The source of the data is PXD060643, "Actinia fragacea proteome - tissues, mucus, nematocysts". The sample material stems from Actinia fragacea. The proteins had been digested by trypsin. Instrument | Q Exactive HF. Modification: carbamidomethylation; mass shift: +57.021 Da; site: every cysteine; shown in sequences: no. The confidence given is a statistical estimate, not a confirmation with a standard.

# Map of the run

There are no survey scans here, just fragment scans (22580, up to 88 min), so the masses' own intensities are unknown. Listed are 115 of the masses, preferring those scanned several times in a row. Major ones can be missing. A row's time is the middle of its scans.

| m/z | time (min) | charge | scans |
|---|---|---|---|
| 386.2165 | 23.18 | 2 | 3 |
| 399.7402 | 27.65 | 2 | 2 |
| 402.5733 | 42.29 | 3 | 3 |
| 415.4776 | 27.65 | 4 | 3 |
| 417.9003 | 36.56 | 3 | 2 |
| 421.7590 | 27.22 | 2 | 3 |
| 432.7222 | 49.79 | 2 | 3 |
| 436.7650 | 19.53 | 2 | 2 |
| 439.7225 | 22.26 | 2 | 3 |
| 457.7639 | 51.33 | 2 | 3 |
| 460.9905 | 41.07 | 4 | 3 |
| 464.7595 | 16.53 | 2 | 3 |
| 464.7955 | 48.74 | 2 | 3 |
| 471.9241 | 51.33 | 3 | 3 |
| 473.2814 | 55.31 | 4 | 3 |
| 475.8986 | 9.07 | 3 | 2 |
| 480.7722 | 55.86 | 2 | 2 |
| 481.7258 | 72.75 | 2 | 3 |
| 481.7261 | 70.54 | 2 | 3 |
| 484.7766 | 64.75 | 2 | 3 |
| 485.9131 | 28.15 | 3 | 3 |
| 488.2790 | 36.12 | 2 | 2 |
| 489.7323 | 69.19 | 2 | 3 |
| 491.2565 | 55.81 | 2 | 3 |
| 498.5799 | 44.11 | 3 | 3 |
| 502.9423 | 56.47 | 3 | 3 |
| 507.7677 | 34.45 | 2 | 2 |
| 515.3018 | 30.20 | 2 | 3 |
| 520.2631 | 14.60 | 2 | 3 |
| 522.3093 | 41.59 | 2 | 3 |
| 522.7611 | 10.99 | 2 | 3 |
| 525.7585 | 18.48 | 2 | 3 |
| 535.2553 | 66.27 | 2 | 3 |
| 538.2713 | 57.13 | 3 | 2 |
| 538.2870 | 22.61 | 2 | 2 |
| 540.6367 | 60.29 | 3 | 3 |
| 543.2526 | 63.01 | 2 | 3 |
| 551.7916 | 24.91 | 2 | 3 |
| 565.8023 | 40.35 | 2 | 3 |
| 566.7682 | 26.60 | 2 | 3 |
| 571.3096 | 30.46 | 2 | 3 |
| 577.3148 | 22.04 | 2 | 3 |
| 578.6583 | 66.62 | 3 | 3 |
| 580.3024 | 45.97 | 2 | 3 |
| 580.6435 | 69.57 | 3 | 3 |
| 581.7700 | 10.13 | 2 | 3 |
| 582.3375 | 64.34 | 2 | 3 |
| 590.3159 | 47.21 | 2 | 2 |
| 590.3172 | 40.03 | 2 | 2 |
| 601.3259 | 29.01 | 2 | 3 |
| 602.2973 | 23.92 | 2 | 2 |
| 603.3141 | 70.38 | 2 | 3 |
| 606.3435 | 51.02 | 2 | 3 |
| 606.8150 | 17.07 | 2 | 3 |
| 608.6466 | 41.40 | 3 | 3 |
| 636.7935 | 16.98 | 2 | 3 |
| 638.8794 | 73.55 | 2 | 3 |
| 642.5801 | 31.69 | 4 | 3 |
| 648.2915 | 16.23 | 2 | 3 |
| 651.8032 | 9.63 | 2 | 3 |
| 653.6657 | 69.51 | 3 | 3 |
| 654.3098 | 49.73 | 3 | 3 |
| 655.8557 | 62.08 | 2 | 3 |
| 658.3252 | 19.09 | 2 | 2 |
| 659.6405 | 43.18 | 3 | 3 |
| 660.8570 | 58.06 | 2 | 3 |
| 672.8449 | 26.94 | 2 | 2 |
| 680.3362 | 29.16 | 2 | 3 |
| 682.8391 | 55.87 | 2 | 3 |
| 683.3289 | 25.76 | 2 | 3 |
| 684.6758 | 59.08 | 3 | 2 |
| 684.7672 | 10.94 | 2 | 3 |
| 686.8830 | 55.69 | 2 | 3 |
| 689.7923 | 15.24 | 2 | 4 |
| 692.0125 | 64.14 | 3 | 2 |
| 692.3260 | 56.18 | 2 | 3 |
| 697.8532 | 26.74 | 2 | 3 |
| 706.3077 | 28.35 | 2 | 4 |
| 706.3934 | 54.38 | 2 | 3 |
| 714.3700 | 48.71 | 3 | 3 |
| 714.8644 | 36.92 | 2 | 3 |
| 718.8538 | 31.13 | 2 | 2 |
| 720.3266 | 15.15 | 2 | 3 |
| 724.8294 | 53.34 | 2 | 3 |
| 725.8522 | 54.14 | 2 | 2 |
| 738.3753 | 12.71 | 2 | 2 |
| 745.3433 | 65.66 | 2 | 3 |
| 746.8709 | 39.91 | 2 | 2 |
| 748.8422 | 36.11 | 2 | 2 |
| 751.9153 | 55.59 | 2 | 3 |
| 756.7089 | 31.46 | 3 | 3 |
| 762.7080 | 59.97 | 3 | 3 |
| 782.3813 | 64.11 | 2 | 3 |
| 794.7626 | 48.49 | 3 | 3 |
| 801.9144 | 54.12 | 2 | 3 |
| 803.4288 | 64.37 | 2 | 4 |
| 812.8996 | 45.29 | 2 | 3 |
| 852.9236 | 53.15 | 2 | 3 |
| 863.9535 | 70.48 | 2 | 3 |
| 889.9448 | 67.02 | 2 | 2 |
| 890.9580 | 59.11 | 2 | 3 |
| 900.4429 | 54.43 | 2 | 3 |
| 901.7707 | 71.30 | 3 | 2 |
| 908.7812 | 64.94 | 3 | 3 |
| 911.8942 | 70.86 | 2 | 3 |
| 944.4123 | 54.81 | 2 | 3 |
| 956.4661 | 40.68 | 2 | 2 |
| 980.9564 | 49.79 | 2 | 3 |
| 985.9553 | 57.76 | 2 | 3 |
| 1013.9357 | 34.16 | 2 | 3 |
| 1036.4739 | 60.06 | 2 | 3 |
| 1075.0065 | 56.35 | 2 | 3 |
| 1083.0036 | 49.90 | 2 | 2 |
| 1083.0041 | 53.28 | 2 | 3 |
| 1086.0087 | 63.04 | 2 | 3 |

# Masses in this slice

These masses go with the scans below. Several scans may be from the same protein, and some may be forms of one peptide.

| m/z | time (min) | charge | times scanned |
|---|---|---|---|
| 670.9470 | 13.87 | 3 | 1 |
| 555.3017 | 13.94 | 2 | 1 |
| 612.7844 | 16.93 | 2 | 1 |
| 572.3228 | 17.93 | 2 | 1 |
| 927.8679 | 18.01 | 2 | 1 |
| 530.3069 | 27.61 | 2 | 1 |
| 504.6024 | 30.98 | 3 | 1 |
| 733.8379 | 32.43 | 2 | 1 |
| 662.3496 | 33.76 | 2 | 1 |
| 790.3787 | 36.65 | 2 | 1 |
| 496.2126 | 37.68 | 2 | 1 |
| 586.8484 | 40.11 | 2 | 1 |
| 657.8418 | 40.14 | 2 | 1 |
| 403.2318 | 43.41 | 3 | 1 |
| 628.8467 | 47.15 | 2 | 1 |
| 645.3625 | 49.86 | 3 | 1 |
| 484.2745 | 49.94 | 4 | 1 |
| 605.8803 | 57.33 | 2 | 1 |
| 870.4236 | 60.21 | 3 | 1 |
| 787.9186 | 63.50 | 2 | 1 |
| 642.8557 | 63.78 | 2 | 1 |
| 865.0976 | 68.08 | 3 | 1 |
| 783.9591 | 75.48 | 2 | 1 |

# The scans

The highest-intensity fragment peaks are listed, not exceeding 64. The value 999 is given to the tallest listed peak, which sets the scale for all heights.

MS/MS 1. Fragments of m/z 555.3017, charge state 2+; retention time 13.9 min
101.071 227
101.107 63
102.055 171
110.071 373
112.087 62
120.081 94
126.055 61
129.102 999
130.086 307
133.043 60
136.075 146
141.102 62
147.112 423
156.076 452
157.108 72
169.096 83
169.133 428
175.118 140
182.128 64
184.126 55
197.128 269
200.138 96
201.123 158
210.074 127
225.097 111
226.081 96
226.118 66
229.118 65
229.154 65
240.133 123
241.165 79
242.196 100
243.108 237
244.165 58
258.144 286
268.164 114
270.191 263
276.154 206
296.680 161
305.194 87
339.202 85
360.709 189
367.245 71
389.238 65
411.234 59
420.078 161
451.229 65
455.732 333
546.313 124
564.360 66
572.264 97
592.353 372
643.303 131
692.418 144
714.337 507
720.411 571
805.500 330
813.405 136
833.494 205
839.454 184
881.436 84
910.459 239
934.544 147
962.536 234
Marked peaks:
ion	m/z
y(1) +H	156.076
y(2) +S	243.108
y(5) +TDI	572.264
y(6) +A	643.303
y(7) +A	714.337
y(8) +V	813.405
y(9) +P	910.459
y(9)++	455.732
b(2) +KA	200.138
y(2)-H2O	225.097
b(2)-H2O	182.128
a(1)	101.107
int(APV)	268.164
int(APVA)	339.202
H immonium	110.071
Rank 1: KAPVAATDISH (very high)
From: Histone-binding protein N1/N2-like isoform X1 (LOC116293519, A0A6P8HW04, Actinia tenebrosa)

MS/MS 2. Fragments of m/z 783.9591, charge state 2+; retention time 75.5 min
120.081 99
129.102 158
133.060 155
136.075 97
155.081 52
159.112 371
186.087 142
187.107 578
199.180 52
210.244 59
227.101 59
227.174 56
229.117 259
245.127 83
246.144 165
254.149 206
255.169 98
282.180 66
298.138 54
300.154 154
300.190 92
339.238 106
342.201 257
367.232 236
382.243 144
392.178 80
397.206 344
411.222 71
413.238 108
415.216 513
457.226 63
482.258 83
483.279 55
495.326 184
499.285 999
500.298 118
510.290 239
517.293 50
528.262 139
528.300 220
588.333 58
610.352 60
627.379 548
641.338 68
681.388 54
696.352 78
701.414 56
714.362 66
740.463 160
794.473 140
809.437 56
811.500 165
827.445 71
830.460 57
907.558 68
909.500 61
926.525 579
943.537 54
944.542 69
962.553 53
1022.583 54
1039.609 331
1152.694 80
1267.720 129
Marked peaks:
ion	m/z
y(1) +N	133.060
y(2) +I	246.144
y(5) +PGV	499.285
y(6) +K	627.379
y(7) +I	740.463
y(8) +A	811.500
y(9) +D	926.525
y(10) +I	1039.609
y(11) +L	1152.694
y(12) +D	1267.720
b(2) +SV	187.107
b(3) +I	300.190
b(4) +D	415.216
b(5) +L	528.300
b(8) +IDA	827.445
y(2)-NH3	229.117
y(5)-NH3	482.258
y(6)-NH3	610.352
y(8)-NH3	794.473
y(9)-NH3	909.500
y(10)-NH3	1022.583
b(3)-H2O	282.180
b(4)-H2O	397.206
b(5)-H2O	510.290
b(8)-H2O	809.437
a(2)	159.112
int(PG)	155.081
int(LI-CO)	199.180
int(LI)	227.174
int(PGV)	254.149
int(IDA)	300.154
int(IKP)	339.238
int(IDL)	342.201
int(PGVI)	367.232
int(KPGV)	382.243
int(LIDA)	413.238
int(DLID)	457.226
Rank 1: SVIDLIDAIKPGVIN (very high)
From: Fimbrin-like (LOC116302936, A0A6P8IPB3, Actinia tenebrosa)

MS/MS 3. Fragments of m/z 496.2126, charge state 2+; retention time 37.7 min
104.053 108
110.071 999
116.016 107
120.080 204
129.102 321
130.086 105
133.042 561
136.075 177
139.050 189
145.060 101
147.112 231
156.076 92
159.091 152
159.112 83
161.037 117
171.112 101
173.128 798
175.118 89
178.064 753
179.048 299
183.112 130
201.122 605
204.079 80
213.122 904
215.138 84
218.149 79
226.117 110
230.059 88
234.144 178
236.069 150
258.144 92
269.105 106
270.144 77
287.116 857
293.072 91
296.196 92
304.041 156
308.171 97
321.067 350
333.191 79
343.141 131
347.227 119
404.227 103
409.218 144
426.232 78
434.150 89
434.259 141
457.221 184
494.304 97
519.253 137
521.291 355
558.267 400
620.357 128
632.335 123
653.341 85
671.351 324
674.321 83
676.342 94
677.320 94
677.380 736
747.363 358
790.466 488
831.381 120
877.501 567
Marked peaks:
ion	m/z
y(2) +HM	287.116
y(4) +GL	457.221
y(5) +T	558.267
y(6) +L	671.351
y(7) +C	831.381
b(2) +CC	321.067
b(3) +L	434.150
y(2)-H2O	269.105
y(6)-H2O	653.341
a(1)	133.042
a(2)	293.072
int(GLH)	308.171
int(TGLH)	409.218
M immonium	104.053
H immonium	110.071
Rank 1: CCLTGLHM (very high)
From: Uncharacterized protein LOC116296194 (LOC116296194, A0A6P8HUF2, Actinia tenebrosa)

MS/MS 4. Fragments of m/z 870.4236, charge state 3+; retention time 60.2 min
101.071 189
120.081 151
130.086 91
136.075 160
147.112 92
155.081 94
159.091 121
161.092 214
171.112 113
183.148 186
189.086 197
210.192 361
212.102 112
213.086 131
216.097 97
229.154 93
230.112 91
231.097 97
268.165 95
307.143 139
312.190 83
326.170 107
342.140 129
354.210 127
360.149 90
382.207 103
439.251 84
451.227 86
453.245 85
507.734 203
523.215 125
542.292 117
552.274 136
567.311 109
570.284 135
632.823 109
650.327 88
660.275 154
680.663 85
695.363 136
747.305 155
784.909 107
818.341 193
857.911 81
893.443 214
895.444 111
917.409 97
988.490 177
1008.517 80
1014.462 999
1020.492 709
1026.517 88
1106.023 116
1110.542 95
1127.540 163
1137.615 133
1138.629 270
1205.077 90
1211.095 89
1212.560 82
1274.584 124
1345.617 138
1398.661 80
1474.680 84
Marked peaks: no assignments
Rank 1: unassigned

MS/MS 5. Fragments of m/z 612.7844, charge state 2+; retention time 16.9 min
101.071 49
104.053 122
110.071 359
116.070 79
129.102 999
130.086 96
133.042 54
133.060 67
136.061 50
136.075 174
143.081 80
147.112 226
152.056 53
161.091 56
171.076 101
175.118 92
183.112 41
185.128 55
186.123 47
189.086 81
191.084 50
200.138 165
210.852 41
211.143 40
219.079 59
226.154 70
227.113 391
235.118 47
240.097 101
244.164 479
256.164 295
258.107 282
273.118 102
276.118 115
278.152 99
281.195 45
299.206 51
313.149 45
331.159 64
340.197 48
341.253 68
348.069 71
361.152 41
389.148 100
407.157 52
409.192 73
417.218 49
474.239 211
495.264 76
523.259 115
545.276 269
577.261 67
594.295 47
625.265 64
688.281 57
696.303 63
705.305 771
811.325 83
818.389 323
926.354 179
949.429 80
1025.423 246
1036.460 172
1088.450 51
Marked peaks:
ion	m/z
y(1) +K	147.112
y(2) +M	278.152
y(3) +M	409.192
y(5) +SE	625.265
y(6) +A	696.303
y(7) +D	811.325
y(8) +D	926.354
y(9) +V	1025.423
y(10)++ +K	577.261
b(2) +AK	200.138
b(3) +V	299.206
y(1)-H2O	129.102
y(1)-NH3	130.086
b(2)-NH3	183.112
b(3)-H2O	281.195
M immonium	104.053
Rank 1: AKVDDASEMMK (very high)
From: Histone-binding protein N1/N2-like isoform X1 (LOC116293519, A0A6P8HW04, Actinia tenebrosa)

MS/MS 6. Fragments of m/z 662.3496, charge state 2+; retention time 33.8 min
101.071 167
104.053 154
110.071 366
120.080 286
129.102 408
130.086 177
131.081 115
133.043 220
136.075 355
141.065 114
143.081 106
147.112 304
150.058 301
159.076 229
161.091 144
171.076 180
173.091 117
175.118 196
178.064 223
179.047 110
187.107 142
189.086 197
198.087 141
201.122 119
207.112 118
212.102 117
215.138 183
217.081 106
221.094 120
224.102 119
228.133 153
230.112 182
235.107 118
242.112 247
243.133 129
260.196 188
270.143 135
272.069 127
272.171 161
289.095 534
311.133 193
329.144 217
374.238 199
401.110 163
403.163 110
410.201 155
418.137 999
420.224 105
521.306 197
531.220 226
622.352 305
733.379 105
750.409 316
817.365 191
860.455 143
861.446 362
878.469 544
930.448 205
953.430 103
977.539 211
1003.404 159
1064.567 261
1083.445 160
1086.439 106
Marked peaks:
ion	m/z
y(1) +K	147.112
y(2) +L	260.196
y(3) +N	374.238
y(4) +F	521.306
y(5) +T	622.352
y(6) +Q	750.409
y(7) +Q	878.469
y(8) +V	977.539
y(9) +S	1064.567
b(2) +GT	159.076
y(1)-H2O	129.102
y(1)-NH3	130.086
y(6)-NH3	733.379
y(7)-H2O	860.455
y(7)-NH3	861.446
b(2)-H2O	141.065
b(3)-H2O	242.112
b(4)-H2O	329.144
a(2)	131.081
Q immonium	101.071
F immonium	120.080
Rank 1: GTTSVQQTFNLK (very high)
From: Chymotrypsinogen B-like (LOC116305519, A0A6P8IZF8, Actinia tenebrosa)

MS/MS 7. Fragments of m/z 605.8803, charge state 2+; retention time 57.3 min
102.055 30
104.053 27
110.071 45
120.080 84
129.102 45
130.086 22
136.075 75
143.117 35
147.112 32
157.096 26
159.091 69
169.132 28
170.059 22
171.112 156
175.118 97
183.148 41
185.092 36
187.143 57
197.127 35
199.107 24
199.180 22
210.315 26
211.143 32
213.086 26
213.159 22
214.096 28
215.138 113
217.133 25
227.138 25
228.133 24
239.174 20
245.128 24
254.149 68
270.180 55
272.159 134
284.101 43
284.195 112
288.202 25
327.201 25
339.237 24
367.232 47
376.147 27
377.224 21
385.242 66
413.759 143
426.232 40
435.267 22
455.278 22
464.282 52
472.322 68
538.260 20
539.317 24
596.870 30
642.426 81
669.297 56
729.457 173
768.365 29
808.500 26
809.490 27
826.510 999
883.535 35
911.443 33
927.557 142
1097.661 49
Marked peaks:
ion	m/z
y(1) +R	175.118
y(2) +L	288.202
y(4) +AI	472.322
y(8)	927.557
y(8)++	464.282
y(10) +AV	1097.661
b(3) +IAV	284.195
y(8)-H2O++	455.278
precursor-H2O++	596.870
Rank 1: IAVQVIDAILR (low)
From: VPS10 domain-containing receptor SorCS1-like (LOC116287099, A0A6P8HAP6, Actinia tenebrosa), if the peptide is right

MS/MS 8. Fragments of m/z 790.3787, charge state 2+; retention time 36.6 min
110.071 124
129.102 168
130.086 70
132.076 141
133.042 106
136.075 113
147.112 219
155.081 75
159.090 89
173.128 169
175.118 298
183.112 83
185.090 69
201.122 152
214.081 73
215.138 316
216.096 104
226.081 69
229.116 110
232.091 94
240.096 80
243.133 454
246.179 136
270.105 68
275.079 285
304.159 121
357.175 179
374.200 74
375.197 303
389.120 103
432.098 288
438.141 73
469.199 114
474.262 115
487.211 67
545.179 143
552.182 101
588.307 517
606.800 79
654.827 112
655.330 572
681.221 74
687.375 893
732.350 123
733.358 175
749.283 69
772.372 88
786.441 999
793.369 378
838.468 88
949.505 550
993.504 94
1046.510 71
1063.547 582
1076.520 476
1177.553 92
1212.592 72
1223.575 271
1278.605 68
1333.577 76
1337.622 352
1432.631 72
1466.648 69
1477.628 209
Marked peaks:
ion	m/z
y(1) +R	175.118
y(2) +E	304.159
y(3) +A	375.197
y(4) +V	474.262
y(5) +N	588.307
y(6) +V	687.375
y(7) +V	786.441
y(8) +Y	949.505
y(9) +N	1063.547
y(10) +C	1223.575
y(11) +N	1337.622
b(2) +IE	243.133
b(3) +N	357.175
a(2)	215.138
int(NC)	275.079
int(NCN)	389.120
int(CNY)	438.141
int(NCNY)	552.182
C(cam) immonium	133.042
Y immonium	136.075
Rank 1: IENCNYVVNVAER (very high)
From: Fimbrin-like (LOC116302936, A0A6P8IPB3, Actinia tenebrosa)

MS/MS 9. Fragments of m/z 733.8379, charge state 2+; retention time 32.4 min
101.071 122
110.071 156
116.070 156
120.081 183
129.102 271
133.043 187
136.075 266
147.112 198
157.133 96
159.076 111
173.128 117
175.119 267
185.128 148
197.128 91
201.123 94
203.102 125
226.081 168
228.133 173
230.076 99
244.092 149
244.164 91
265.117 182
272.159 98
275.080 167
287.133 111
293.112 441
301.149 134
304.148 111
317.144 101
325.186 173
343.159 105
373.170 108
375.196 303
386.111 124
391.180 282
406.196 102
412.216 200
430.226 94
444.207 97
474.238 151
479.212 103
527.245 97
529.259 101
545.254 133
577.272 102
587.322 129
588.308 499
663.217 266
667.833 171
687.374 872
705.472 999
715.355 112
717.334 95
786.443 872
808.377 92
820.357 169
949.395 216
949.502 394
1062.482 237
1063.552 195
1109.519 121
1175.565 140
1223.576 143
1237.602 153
Relative to scan 8, the neutral mass is about 113.08 Da lighter. Shared peaks include scan 8's y(1), y(3), y(5), y(6), y(7), y(8), y(9) and y(10). Shifted by that mass: that scan's b(3) to 244.092 (b(2) here).
Marked peaks:
ion	m/z
y(1) +R	175.119
y(3) +AE	375.196
y(5) +NV	588.308
y(6) +V	687.374
y(7) +V	786.443
y(8) +Y	949.502
y(9) +N	1063.552
y(10) +C	1223.576
b(2) +EN	244.092
y(2)-NH3	287.133
b(2)-H2O	226.081
b(3)-H2O	386.111
b(5)-H2O	663.217
C(cam) immonium	133.043
Y immonium	136.075
Rank 1: ENCNYVVNVAER (very high)
From: Fimbrin-like (LOC116302936, A0A6P8IPB3, Actinia tenebrosa)

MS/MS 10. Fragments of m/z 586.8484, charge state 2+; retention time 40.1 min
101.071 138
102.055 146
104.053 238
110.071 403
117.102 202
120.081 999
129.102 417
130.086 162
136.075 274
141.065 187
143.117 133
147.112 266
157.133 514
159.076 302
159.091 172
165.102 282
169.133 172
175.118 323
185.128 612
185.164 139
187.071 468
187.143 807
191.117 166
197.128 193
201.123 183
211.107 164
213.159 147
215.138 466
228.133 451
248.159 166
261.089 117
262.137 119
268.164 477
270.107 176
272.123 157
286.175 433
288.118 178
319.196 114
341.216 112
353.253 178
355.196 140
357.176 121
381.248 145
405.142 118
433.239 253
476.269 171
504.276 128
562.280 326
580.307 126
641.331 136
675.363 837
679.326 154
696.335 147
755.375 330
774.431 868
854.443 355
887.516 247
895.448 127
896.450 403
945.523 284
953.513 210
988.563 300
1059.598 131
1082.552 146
Marked peaks:
ion	m/z
y(1) +K	147.112
y(2) +T	248.159
y(3) +A	319.196
y(4) +N	433.239
y(5) +E	562.280
y(6) +L	675.363
y(7) +V	774.431
y(8) +L	887.516
y(9) +T	988.563
y(10) +A	1059.598
b(2) +LA	185.128
b(3) +T	286.175
y(1)-H2O	129.102
y(1)-NH3	130.086
b(3)-H2O	268.164
b(4)-H2O	381.248
a(2)	157.133
int(LEN)	357.176
E immonium	102.055
Rank 1: LATLVLENATK (very high)
From: Fimbrin-like (LOC116302936, A0A6P8IPB3, Actinia tenebrosa)
Probably mixed in: GETLGSMEVVNHELSR/3 at m/z 586.62, with y(1) 175.118, b(2) 187.071, b(3) 288.118, y(4) 504.276, y(5) 641.331, y(6) 755.375, y(7) 854.443, y(8) 953.513, y(9) 1082.552

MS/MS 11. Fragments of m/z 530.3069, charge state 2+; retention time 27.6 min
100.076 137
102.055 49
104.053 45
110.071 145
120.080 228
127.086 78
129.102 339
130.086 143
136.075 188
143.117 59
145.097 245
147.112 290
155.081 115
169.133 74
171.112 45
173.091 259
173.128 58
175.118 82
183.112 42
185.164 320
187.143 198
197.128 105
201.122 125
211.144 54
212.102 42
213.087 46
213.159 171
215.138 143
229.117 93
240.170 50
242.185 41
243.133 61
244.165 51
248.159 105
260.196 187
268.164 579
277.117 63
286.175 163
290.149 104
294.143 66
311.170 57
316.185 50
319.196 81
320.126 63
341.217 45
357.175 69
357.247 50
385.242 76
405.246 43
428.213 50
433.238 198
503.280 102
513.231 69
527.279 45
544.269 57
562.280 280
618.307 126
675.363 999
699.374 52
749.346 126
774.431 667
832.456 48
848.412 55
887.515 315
Relative to scan 10, this peptide measures about 113.08 Da lighter. Recurring here: scan 10's y(1), y(2), y(3), y(4), y(5), y(6), y(7) and y(8). Shifted by that mass: scan 10's b(3) to 173.091 (b(2) here).
Marked peaks:
ion	m/z
y(1) +K	147.112
y(2) +T	248.159
y(3) +A	319.196
y(4) +N	433.238
y(5) +E	562.280
y(6) +L	675.363
y(7) +V	774.431
y(8) +L	887.515
b(2) +AT	173.091
b(3) +L	286.175
b(4) +V	385.242
y(1)-H2O	129.102
y(1)-NH3	130.086
y(5)-H2O	544.269
b(2)-H2O	155.081
b(3)-H2O	268.164
a(2)	145.097
a(4)	357.247
int(LV-CO)	185.164
int(TL-CO)	187.143
int(TL-H2O)	197.128
int(LV)	213.159
int(TL)	215.138
int(LE)	243.133
int(LEN)	357.175
int(LENA)	428.213
E immonium	102.055
Rank 1: ATLVLENATK (very high)
From: Fimbrin-like (LOC116302936, A0A6P8IPB3, Actinia tenebrosa)

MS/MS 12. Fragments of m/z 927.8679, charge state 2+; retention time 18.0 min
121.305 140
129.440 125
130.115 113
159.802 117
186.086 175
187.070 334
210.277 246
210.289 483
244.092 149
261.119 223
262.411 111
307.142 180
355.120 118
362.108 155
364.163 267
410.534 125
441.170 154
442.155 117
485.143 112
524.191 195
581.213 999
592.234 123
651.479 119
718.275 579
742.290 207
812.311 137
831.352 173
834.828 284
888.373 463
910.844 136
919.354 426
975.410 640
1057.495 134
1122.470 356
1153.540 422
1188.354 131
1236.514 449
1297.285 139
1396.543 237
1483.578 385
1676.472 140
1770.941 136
Marked peaks:
ion	m/z
y(2) +CK	307.142
y(3) +G	364.163
y(4) +C	524.191
y(5) +G	581.213
y(6) +H	718.275
y(7) +L	831.352
y(8) +G	888.373
y(9) +S	975.410
y(10) +F	1122.470
y(11) +N	1236.514
y(12) +C	1396.543
y(13) +S	1483.578
y(13)++	742.290
y(15)++ +GQ	834.828
b(2) +GE	187.070
b(3) +G	244.092
b(4)-NH3	355.120
b(5)-H2O	441.170
b(5)-NH3	442.155
precursor-NH3++	919.354
int(GQ)	186.086
int(SCN)	362.108
Rank 1: GEGQSCNFSGLHGCGCK (very high)
From: Uncharacterized protein LOC116296194 (LOC116296194, A0A6P8HUF2, Actinia tenebrosa)

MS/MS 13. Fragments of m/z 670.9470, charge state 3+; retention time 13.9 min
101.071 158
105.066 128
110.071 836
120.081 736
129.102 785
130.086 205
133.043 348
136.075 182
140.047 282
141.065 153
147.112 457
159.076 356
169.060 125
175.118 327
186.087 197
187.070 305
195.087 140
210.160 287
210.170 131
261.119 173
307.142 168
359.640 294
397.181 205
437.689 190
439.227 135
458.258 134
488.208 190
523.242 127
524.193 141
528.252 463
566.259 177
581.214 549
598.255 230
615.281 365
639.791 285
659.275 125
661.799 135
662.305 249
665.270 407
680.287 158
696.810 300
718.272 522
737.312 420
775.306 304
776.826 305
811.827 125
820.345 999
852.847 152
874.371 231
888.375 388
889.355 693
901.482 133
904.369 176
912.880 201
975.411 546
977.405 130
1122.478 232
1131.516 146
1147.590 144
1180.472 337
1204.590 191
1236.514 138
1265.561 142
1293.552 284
Compared with scan 12, the neutral mass is about 156.10 Da heavier. Shared peaks include scan 12's y(2), y(4), y(5), y(6), y(8), y(9), y(10) and y(11).
Marked peaks:
ion	m/z
y(1) +K	147.112
y(2) +C	307.142
y(4) +CG	524.193
y(5) +G	581.214
y(6) +H	718.272
y(6)++	359.640
y(8) +GL	888.375
y(9) +S	975.411
y(9)++	488.208
y(10) +F	1122.478
y(11) +N	1236.514
b(5)	528.252
b(6) +S	615.281
b(7) +C	775.306
b(8) +N	889.355
b(11) +FSG	1180.472
b(12) +L	1293.552
b(16)++	852.847
y(1)-H2O	129.102
y(1)-NH3	130.086
b(6)-NH3	598.255
a(12)	1265.561
precursor-NH3+++	665.270
int(GE-CO)	159.076
int(GE-H2O)	169.060
int(GQ)	186.087
int(GE)	187.070
int(HG)	195.087
Q immonium	101.071
H immonium	110.071
F immonium	120.081
C(cam) immonium	133.043
Rank 1: RGEGQSCNFSGLHGCGCK (very high)
From: Uncharacterized protein LOC116296194 (LOC116296194, A0A6P8HUF2, Actinia tenebrosa)

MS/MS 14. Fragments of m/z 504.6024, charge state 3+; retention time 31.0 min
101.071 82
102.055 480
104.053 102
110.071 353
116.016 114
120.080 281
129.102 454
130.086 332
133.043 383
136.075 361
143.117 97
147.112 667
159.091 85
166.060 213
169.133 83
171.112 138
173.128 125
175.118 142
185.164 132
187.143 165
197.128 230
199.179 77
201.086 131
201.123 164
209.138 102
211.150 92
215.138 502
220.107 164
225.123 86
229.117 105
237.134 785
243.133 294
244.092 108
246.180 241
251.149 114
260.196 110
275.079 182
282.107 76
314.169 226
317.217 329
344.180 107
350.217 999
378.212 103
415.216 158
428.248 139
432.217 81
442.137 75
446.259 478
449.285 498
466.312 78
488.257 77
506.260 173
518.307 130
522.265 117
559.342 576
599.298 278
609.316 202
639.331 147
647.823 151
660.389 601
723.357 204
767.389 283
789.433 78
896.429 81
Marked peaks:
ion	m/z
y(1) +K	147.112
y(2) +V	246.180
y(3) +A	317.217
y(4) +E	446.259
y(5) +L	559.342
y(6) +T	660.389
y(7) +E	789.433
b(2) +VH	237.134
b(3) +L	350.217
b(4) +V	449.285
b(5) +C	609.316
b(6) +N	723.357
y(1)-H2O	129.102
y(1)-NH3	130.086
y(4)-H2O	428.248
a(2)	209.138
int(AV-CO)	143.117
int(AV)	171.112
int(TL-CO)	187.143
int(TL-H2O)	197.128
int(EA)	201.086
int(TL)	215.138
int(LE-H2O)	225.123
int(LE)	243.133
int(NE)	244.092
int(HL)	251.149
int(CN)	275.079
int(LEA)	314.169
int(ETL)	344.180
int(TLEA)	415.216
E immonium	102.055
H immonium	110.071
C(cam) immonium	133.043
Rank 1: VHLVCNETLEAVK (very high)
From: Histone-binding protein N1/N2-like isoform X1 (LOC116293519, A0A6P8HW04, Actinia tenebrosa)

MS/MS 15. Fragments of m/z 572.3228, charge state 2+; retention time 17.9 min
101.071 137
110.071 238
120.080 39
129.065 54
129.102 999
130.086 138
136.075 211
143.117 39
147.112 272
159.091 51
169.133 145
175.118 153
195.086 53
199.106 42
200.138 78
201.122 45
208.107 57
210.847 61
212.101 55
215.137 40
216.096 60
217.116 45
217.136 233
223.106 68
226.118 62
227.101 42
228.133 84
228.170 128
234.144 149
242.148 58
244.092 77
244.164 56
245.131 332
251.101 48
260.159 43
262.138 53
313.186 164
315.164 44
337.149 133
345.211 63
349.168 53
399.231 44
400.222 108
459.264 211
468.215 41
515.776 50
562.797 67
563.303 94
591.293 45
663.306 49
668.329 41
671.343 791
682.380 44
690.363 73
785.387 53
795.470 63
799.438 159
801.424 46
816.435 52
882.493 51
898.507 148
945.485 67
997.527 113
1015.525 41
Marked peaks:
ion	m/z
y(1) +K	147.112
y(2) +D	262.138
y(3) +S	349.168
y(9)++	515.776
b(3) +LER	399.231
b(6) +PVS	682.380
b(7) +L	795.470
b(8) +S	882.493
b(9) +D	997.527
y(1)-H2O	129.102
y(1)-NH3	130.086
a(2)	215.137
precursor-H2O++	563.303
Rank 1: LERPVSLSDK (high)
From: Chymotrypsinogen B-like (LOC116305519, A0A6P8IZF8, Actinia tenebrosa)

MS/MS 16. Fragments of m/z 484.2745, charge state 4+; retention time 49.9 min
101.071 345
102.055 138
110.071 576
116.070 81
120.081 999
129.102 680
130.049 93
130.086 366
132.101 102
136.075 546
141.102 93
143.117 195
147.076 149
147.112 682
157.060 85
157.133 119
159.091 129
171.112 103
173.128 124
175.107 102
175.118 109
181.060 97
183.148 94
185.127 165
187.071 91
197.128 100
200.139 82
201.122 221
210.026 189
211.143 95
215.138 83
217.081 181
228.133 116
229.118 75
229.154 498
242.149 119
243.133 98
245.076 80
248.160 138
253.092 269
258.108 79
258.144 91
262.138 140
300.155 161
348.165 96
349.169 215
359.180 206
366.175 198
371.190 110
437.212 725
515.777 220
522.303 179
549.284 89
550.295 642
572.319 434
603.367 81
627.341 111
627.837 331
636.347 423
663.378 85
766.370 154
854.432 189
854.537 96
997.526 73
Against scan 15, this peptide measures about 790.44 Da heavier. Shared peaks include that scan's y(1), y(2), y(3) and y(9)++.
Marked peaks:
ion	m/z
y(1) +K	147.112
y(2) +D	262.138
y(3) +S	349.169
y(5) +SL	549.284
y(9)++	515.777
y(10)++ +L	572.319
y(11)++ +Q	636.347
b(2) +HD	253.092
b(3) +L	366.175
b(4) +A	437.212
b(5) +L	550.295
b(6) +L	663.378
y(1)-H2O	129.102
y(1)-NH3	130.086
y(11)-H2O++	627.341
y(11)-NH3++	627.837
b(3)-H2O	348.165
a(5)	522.303
int(LA-CO)	157.133
int(SL-CO)	173.128
int(LA)	185.127
int(PV)	197.128
int(SL)	201.122
int(LE-CO)	215.138
int(DL)	229.118
int(LQ)	242.149
int(LE)	243.133
int(DLA)	300.155
int(QLE)	371.190
Q immonium	101.071
E immonium	102.055
H immonium	110.071
Rank 1: HDLALLQLERPVSLSDK (very high)
From: Chymotrypsinogen B-like (LOC116305519, A0A6P8IZF8, Actinia tenebrosa)

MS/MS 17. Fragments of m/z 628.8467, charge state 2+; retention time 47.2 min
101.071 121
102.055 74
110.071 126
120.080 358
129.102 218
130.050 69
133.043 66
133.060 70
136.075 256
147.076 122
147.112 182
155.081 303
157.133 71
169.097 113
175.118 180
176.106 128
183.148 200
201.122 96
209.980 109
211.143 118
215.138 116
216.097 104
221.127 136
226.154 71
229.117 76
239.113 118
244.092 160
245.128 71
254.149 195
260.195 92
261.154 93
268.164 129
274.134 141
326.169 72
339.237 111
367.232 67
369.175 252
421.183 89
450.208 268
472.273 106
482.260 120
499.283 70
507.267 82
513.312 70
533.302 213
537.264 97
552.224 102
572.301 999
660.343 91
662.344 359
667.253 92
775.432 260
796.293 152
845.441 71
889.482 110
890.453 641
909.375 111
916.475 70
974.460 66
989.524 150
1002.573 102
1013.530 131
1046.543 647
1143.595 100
Marked peaks:
ion	m/z
y(1) +R	175.118
y(5)	533.302
y(6) +E	662.344
y(7) +I	775.432
y(8) +D	890.453
y(9) +V	989.524
y(10) +G	1046.543
y(11) +P	1143.595
y(11)++	572.301
b(2) +LP	211.143
b(3) +G	268.164
b(4) +V	367.232
b(5) +D	482.260
a(2)	183.148
a(4)	339.237
int(PG)	155.081
int(DI-CO)	201.122
int(DI)	229.117
int(PGV)	254.149
int(PGVD)	369.175
E immonium	102.055
Rank 1: LPGVDIETAVSR (very high)
From: Solute carrier family 15 member 2-like isoform X1 (LOC116299938, A0A6P8I8X7, Actinia tenebrosa)

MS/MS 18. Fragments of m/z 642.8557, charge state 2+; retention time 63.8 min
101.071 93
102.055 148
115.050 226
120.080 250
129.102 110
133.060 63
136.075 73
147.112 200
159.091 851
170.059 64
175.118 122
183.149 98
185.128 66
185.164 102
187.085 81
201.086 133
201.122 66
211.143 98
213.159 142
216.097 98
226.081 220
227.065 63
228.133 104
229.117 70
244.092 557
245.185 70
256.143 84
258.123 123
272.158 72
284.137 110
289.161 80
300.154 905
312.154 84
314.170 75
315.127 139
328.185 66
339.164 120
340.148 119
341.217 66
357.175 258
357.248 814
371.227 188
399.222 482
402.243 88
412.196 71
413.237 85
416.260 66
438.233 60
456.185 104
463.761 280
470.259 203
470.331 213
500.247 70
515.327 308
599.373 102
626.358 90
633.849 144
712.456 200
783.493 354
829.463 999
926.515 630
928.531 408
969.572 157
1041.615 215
Marked peaks:
ion	m/z
y(1) +R	175.118
y(2) +N	289.161
y(3) +I	402.243
y(4) +L	515.327
y(6) +WQ	829.463
y(7) +V	928.531
y(8) +I	1041.615
b(2) +QD	244.092
b(3) +I	357.175
y(5)-NH3	626.358
b(2)-H2O	226.081
b(2)-NH3	227.065
b(3)-H2O	339.164
b(3)-NH3	340.148
b(4)-H2O	438.233
a(1)	101.071
a(2)	216.097
precursor-H2O++	633.849
int(DIV)	328.185
int(LIN)	341.217
W immonium	159.091
Rank 1: QDIVWQLINR (very high)
From: 1,4-alpha-glucan-branching enzyme-like isoform X1 (LOC116300890, A0A6P8IG85, Actinia tenebrosa)

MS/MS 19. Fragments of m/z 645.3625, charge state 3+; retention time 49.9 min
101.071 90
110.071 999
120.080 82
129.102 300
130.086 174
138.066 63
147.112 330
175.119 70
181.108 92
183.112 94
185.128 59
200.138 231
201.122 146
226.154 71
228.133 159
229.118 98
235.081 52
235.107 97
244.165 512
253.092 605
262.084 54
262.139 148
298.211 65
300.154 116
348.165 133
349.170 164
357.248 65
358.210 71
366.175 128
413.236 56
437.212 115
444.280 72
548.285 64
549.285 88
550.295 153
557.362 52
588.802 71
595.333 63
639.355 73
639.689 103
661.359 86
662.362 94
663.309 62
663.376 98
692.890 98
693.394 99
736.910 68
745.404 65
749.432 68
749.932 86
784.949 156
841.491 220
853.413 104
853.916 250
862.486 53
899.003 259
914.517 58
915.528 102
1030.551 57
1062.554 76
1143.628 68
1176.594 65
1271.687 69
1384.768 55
Same neutral mass as scan 16, at another charge and at about the same time. The peaks in common include scan 16's b(3), b(4), b(5), b(6), y(1), y(2), y(3) and y(5).
Marked peaks:
ion	m/z
y(1) +K	147.112
y(2) +D	262.139
y(3) +S	349.170
y(5) +SL	549.285
y(7) +PV	745.404
y(9) +ER	1030.551
y(10) +L	1143.628
y(11) +Q	1271.687
y(12) +L	1384.768
y(12)++	692.890
y(13)++ +L	749.432
y(14)++ +A	784.949
y(15)++ +L	841.491
y(16)++ +D	899.003
b(2) +HD	253.092
b(3) +L	366.175
b(4) +A	437.212
b(5) +L	550.295
b(6) +L	663.376
b(10)++	595.333
b(12)++ +PV	693.394
b(13)++ +S	736.910
y(1)-H2O	129.102
y(1)-NH3	130.086
b(2)-H2O	235.081
b(3)-H2O	348.165
precursor-H2O+++	639.355
precursor-NH3+++	639.689
int(SL-H2O)	183.112
int(LA)	185.128
int(SL)	201.122
int(DL)	229.118
int(LAL)	298.211
int(DLA)	300.154
int(DLAL)	413.236
Q immonium	101.071
H immonium	110.071
y(13)++ isotope	749.932
Rank 1: HDLALLQLERPVSLSDK (very high)
From: Chymotrypsinogen B-like (LOC116305519, A0A6P8IZF8, Actinia tenebrosa)

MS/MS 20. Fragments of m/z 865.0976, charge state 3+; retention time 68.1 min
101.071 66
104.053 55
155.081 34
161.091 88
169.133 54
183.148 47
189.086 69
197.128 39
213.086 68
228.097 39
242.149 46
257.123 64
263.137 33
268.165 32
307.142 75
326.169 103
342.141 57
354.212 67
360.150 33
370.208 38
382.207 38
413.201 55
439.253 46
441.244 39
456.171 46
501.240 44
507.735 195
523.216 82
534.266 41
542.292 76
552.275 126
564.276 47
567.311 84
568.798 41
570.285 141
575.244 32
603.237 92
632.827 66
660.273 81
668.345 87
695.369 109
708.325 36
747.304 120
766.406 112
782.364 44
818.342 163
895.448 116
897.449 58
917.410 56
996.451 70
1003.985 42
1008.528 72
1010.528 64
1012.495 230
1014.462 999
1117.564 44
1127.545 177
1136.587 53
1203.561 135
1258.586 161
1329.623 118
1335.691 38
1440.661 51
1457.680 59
Marked peaks: no assignments
Rank 1: not identified

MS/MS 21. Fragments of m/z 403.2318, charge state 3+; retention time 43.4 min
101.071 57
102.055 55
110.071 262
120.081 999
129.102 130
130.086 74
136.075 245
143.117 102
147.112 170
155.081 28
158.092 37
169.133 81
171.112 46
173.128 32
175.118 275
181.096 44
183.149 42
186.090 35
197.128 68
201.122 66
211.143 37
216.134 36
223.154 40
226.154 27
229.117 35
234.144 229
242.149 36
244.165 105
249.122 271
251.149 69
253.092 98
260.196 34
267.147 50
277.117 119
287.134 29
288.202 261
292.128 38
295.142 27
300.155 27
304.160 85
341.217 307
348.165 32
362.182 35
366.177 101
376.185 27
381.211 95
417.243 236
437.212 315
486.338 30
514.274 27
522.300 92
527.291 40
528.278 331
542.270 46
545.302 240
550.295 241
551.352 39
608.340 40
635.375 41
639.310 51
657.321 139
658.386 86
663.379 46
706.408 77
Compared with scan 19, this peptide measures about 726.39 Da lighter. The peaks in common include that scan's b(2), b(3), b(4), b(5) and b(6). Moved by the same mass: that scan's y(9) to 304.160 (y(2) here), y(10) to 417.243 (y(3) here), y(11) to 545.302 (y(4) here), y(12) to 658.386 (y(5) here).
Marked peaks:
ion	m/z
y(1) +R	175.118
y(2) +E	304.160
y(3) +L	417.243
y(4) +Q	545.302
y(5) +L	658.386
b(2) +HD	253.092
b(3) +L	366.177
b(4) +A	437.212
b(5) +L	550.295
b(6) +L	663.379
y(1)-NH3	158.092
y(2)-NH3	287.134
y(4)-H2O	527.291
y(4)-NH3	528.278
b(3)-H2O	348.165
a(5)	522.300
int(DLA)	300.155
Q immonium	101.071
E immonium	102.055
H immonium	110.071
Rank 1: HDLALLQLER (very high)
From: Chymotrypsinogen B-like (LOC116305519, A0A6P8IZF8, Actinia tenebrosa)

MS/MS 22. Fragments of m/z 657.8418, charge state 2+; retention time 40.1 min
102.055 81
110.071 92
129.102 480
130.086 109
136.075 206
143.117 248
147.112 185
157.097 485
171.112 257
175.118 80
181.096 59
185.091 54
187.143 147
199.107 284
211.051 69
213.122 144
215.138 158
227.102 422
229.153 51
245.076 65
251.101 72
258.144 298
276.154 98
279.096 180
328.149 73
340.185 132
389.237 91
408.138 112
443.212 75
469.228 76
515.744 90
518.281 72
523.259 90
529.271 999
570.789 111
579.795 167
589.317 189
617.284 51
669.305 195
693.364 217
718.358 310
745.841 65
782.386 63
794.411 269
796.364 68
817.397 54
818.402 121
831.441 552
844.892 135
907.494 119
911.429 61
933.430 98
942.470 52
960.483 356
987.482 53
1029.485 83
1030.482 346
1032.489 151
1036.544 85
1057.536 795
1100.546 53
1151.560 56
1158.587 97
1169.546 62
Marked peaks:
ion	m/z
y(1) +K	147.112
y(2) +E	276.154
y(3) +I	389.237
y(4) +E	518.281
y(5) +A	589.317
y(6) +E	718.358
y(7) +I	831.441
y(8) +E	960.483
y(9) +P	1057.536
y(9)++	529.271
y(10) +T	1158.587
y(10)++	579.795
b(2) +GV	157.097
b(3) +T	258.144
y(1)-NH3	130.086
y(8)-H2O	942.470
y(10)-H2O++	570.789
a(2)	129.102
int(TP-CO)	171.112
int(TP-H2O)	181.096
int(TP)	199.107
int(PE)	227.102
int(TPE)	328.149
int(PEI)	340.185
int(EIEA)	443.212
int(PEIE)	469.228
int(PEIEAE)	669.305
E immonium	102.055
Rank 1: GVTPEIEAEIEK (very high)
From: ATP synthase-coupling factor 6, mitochondrial-like (LOC116295973, A0A6P8HWS3, Actinia tenebrosa)

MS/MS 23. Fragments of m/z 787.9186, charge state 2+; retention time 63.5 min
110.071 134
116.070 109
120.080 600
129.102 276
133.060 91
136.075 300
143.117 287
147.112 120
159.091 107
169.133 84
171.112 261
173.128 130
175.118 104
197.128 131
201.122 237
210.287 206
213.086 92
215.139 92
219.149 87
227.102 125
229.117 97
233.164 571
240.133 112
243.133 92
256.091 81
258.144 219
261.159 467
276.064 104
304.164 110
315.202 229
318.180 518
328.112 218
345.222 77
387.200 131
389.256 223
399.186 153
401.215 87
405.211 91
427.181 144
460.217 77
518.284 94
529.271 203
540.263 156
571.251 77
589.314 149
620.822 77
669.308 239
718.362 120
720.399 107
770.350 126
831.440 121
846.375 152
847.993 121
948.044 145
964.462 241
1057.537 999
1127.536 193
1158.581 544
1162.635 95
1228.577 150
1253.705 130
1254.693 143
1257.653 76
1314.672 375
Compared with scan 22, this peptide measures about 260.15 Da heavier. The peaks in common include that scan's y(1), y(4), y(5), y(6), y(7), y(9)++ and y(10).
Marked peaks:
ion	m/z
y(1) +K	147.112
y(4) +EIE	518.284
y(5) +A	589.314
y(6) +E	718.362
y(7) +I	831.440
y(9)++ +PE	529.271
y(10) +T	1158.581
y(11) +V	1257.653
y(12) +G	1314.672
b(2) +LF	261.159
b(3) +G	318.180
y(1)-H2O	129.102
y(2)-H2O	258.144
y(11)-NH3++	620.822
a(2)	233.164
int(VT-CO)	173.128
int(VT)	201.122
int(EI-CO)	215.139
int(PE)	227.102
int(EI)	243.133
int(FGV)	304.164
int(FGVT)	405.211
int(PEIEA)	540.263
int(PEIEAE)	669.308
F immonium	120.080
Rank 1: LFGVTPEIEAEIEK (very high)
From: ATP synthase-coupling factor 6, mitochondrial-like (LOC116295973, A0A6P8HWS3, Actinia tenebrosa)

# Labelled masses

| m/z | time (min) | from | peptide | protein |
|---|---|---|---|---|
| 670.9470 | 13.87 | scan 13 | RGEGQSCNFSGLHGCGCK | Uncharacterized protein LOC116296194 (A0A6P8HUF2) |
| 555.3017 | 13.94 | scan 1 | KAPVAATDISH | Histone-binding protein N1/N2-like isoform X1 (A0A6P8HW04) |
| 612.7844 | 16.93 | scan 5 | AKVDDASEMMK | Histone-binding protein N1/N2-like isoform X1 (A0A6P8HW04) |
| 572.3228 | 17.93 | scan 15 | LERPVSLSDK | Chymotrypsinogen B-like (A0A6P8IZF8) |
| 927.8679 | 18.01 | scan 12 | GEGQSCNFSGLHGCGCK | Uncharacterized protein LOC116296194 (A0A6P8HUF2) |
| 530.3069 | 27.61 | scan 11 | ATLVLENATK | Fimbrin-like (A0A6P8IPB3) |
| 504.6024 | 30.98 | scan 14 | VHLVCNETLEAVK | Histone-binding protein N1/N2-like isoform X1 (A0A6P8HW04) |
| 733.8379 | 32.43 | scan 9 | ENCNYVVNVAER | Fimbrin-like (A0A6P8IPB3) |
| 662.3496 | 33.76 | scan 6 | GTTSVQQTFNLK | Chymotrypsinogen B-like (A0A6P8IZF8) |
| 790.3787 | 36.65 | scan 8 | IENCNYVVNVAER | Fimbrin-like (A0A6P8IPB3) |
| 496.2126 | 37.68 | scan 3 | CCLTGLHM | Uncharacterized protein LOC116296194 (A0A6P8HUF2) |
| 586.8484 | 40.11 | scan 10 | LATLVLENATK | Fimbrin-like (A0A6P8IPB3) |
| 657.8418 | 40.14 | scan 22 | GVTPEIEAEIEK | ATP synthase-coupling factor 6, mitochondrial-like (A0A6P8HWS3) |
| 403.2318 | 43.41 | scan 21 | HDLALLQLER | Chymotrypsinogen B-like (A0A6P8IZF8) |
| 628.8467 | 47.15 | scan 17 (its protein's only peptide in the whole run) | LPGVDIETAVSR | Solute carrier family 15 member 2-like isoform X1 (A0A6P8I8X7) (rests on one peptide) |
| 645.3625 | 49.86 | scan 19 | HDLALLQLERPVSLSDK | Chymotrypsinogen B-like (A0A6P8IZF8) |
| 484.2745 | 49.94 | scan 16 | HDLALLQLERPVSLSDK | Chymotrypsinogen B-like (A0A6P8IZF8) |
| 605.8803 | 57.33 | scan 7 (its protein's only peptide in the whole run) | IAVQVIDAILR (uncertain) | VPS10 domain-containing receptor SorCS1-like (A0A6P8HAP6), if the peptide is right (rests on one peptide) |
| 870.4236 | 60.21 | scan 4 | not assigned | - |
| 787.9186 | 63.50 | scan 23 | LFGVTPEIEAEIEK | ATP synthase-coupling factor 6, mitochondrial-like (A0A6P8HWS3) |
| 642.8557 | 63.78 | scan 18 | QDIVWQLINR | 1,4-alpha-glucan-branching enzyme-like isoform X1 (A0A6P8IG85) |
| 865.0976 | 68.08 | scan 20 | not assigned | - |
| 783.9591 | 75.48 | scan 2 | SVIDLIDAIKPGVIN | Fimbrin-like (A0A6P8IPB3) |

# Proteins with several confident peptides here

- Scans 1, 5 and 14: 3 peptides of Histone-binding protein N1/N2-like isoform X1 (LOC116293519, A0A6P8HW04, Actinia tenebrosa). These scans cover residues 28-40, 437-447 and 486-496 of its 550 residues.
- Scans 2, 8, 9, 10 and 11: 5 peptides of Fimbrin-like (LOC116302936, A0A6P8IPB3, Actinia tenebrosa). These scans cover residues 314-324, 434-446 and 528-542 of its 605 residues.
- Scans 3, 12 and 13: 3 peptides of Uncharacterized protein LOC116296194 (LOC116296194, A0A6P8HUF2, Actinia tenebrosa). These scans cover residues 43-50 and 55-72 of its 103 residues.
- Scans 6, 15, 16, 19 and 21: 4 peptides of Chymotrypsinogen B-like (LOC116305519, A0A6P8IZF8, Actinia tenebrosa). These scans cover residues 89-100 and 115-131 of its 325 residues.
- Scans 22 and 23: 2 peptides of ATP synthase-coupling factor 6, mitochondrial-like (LOC116295973, A0A6P8HWS3, Actinia tenebrosa). These scans cover residues 64-77 of its 102 residues.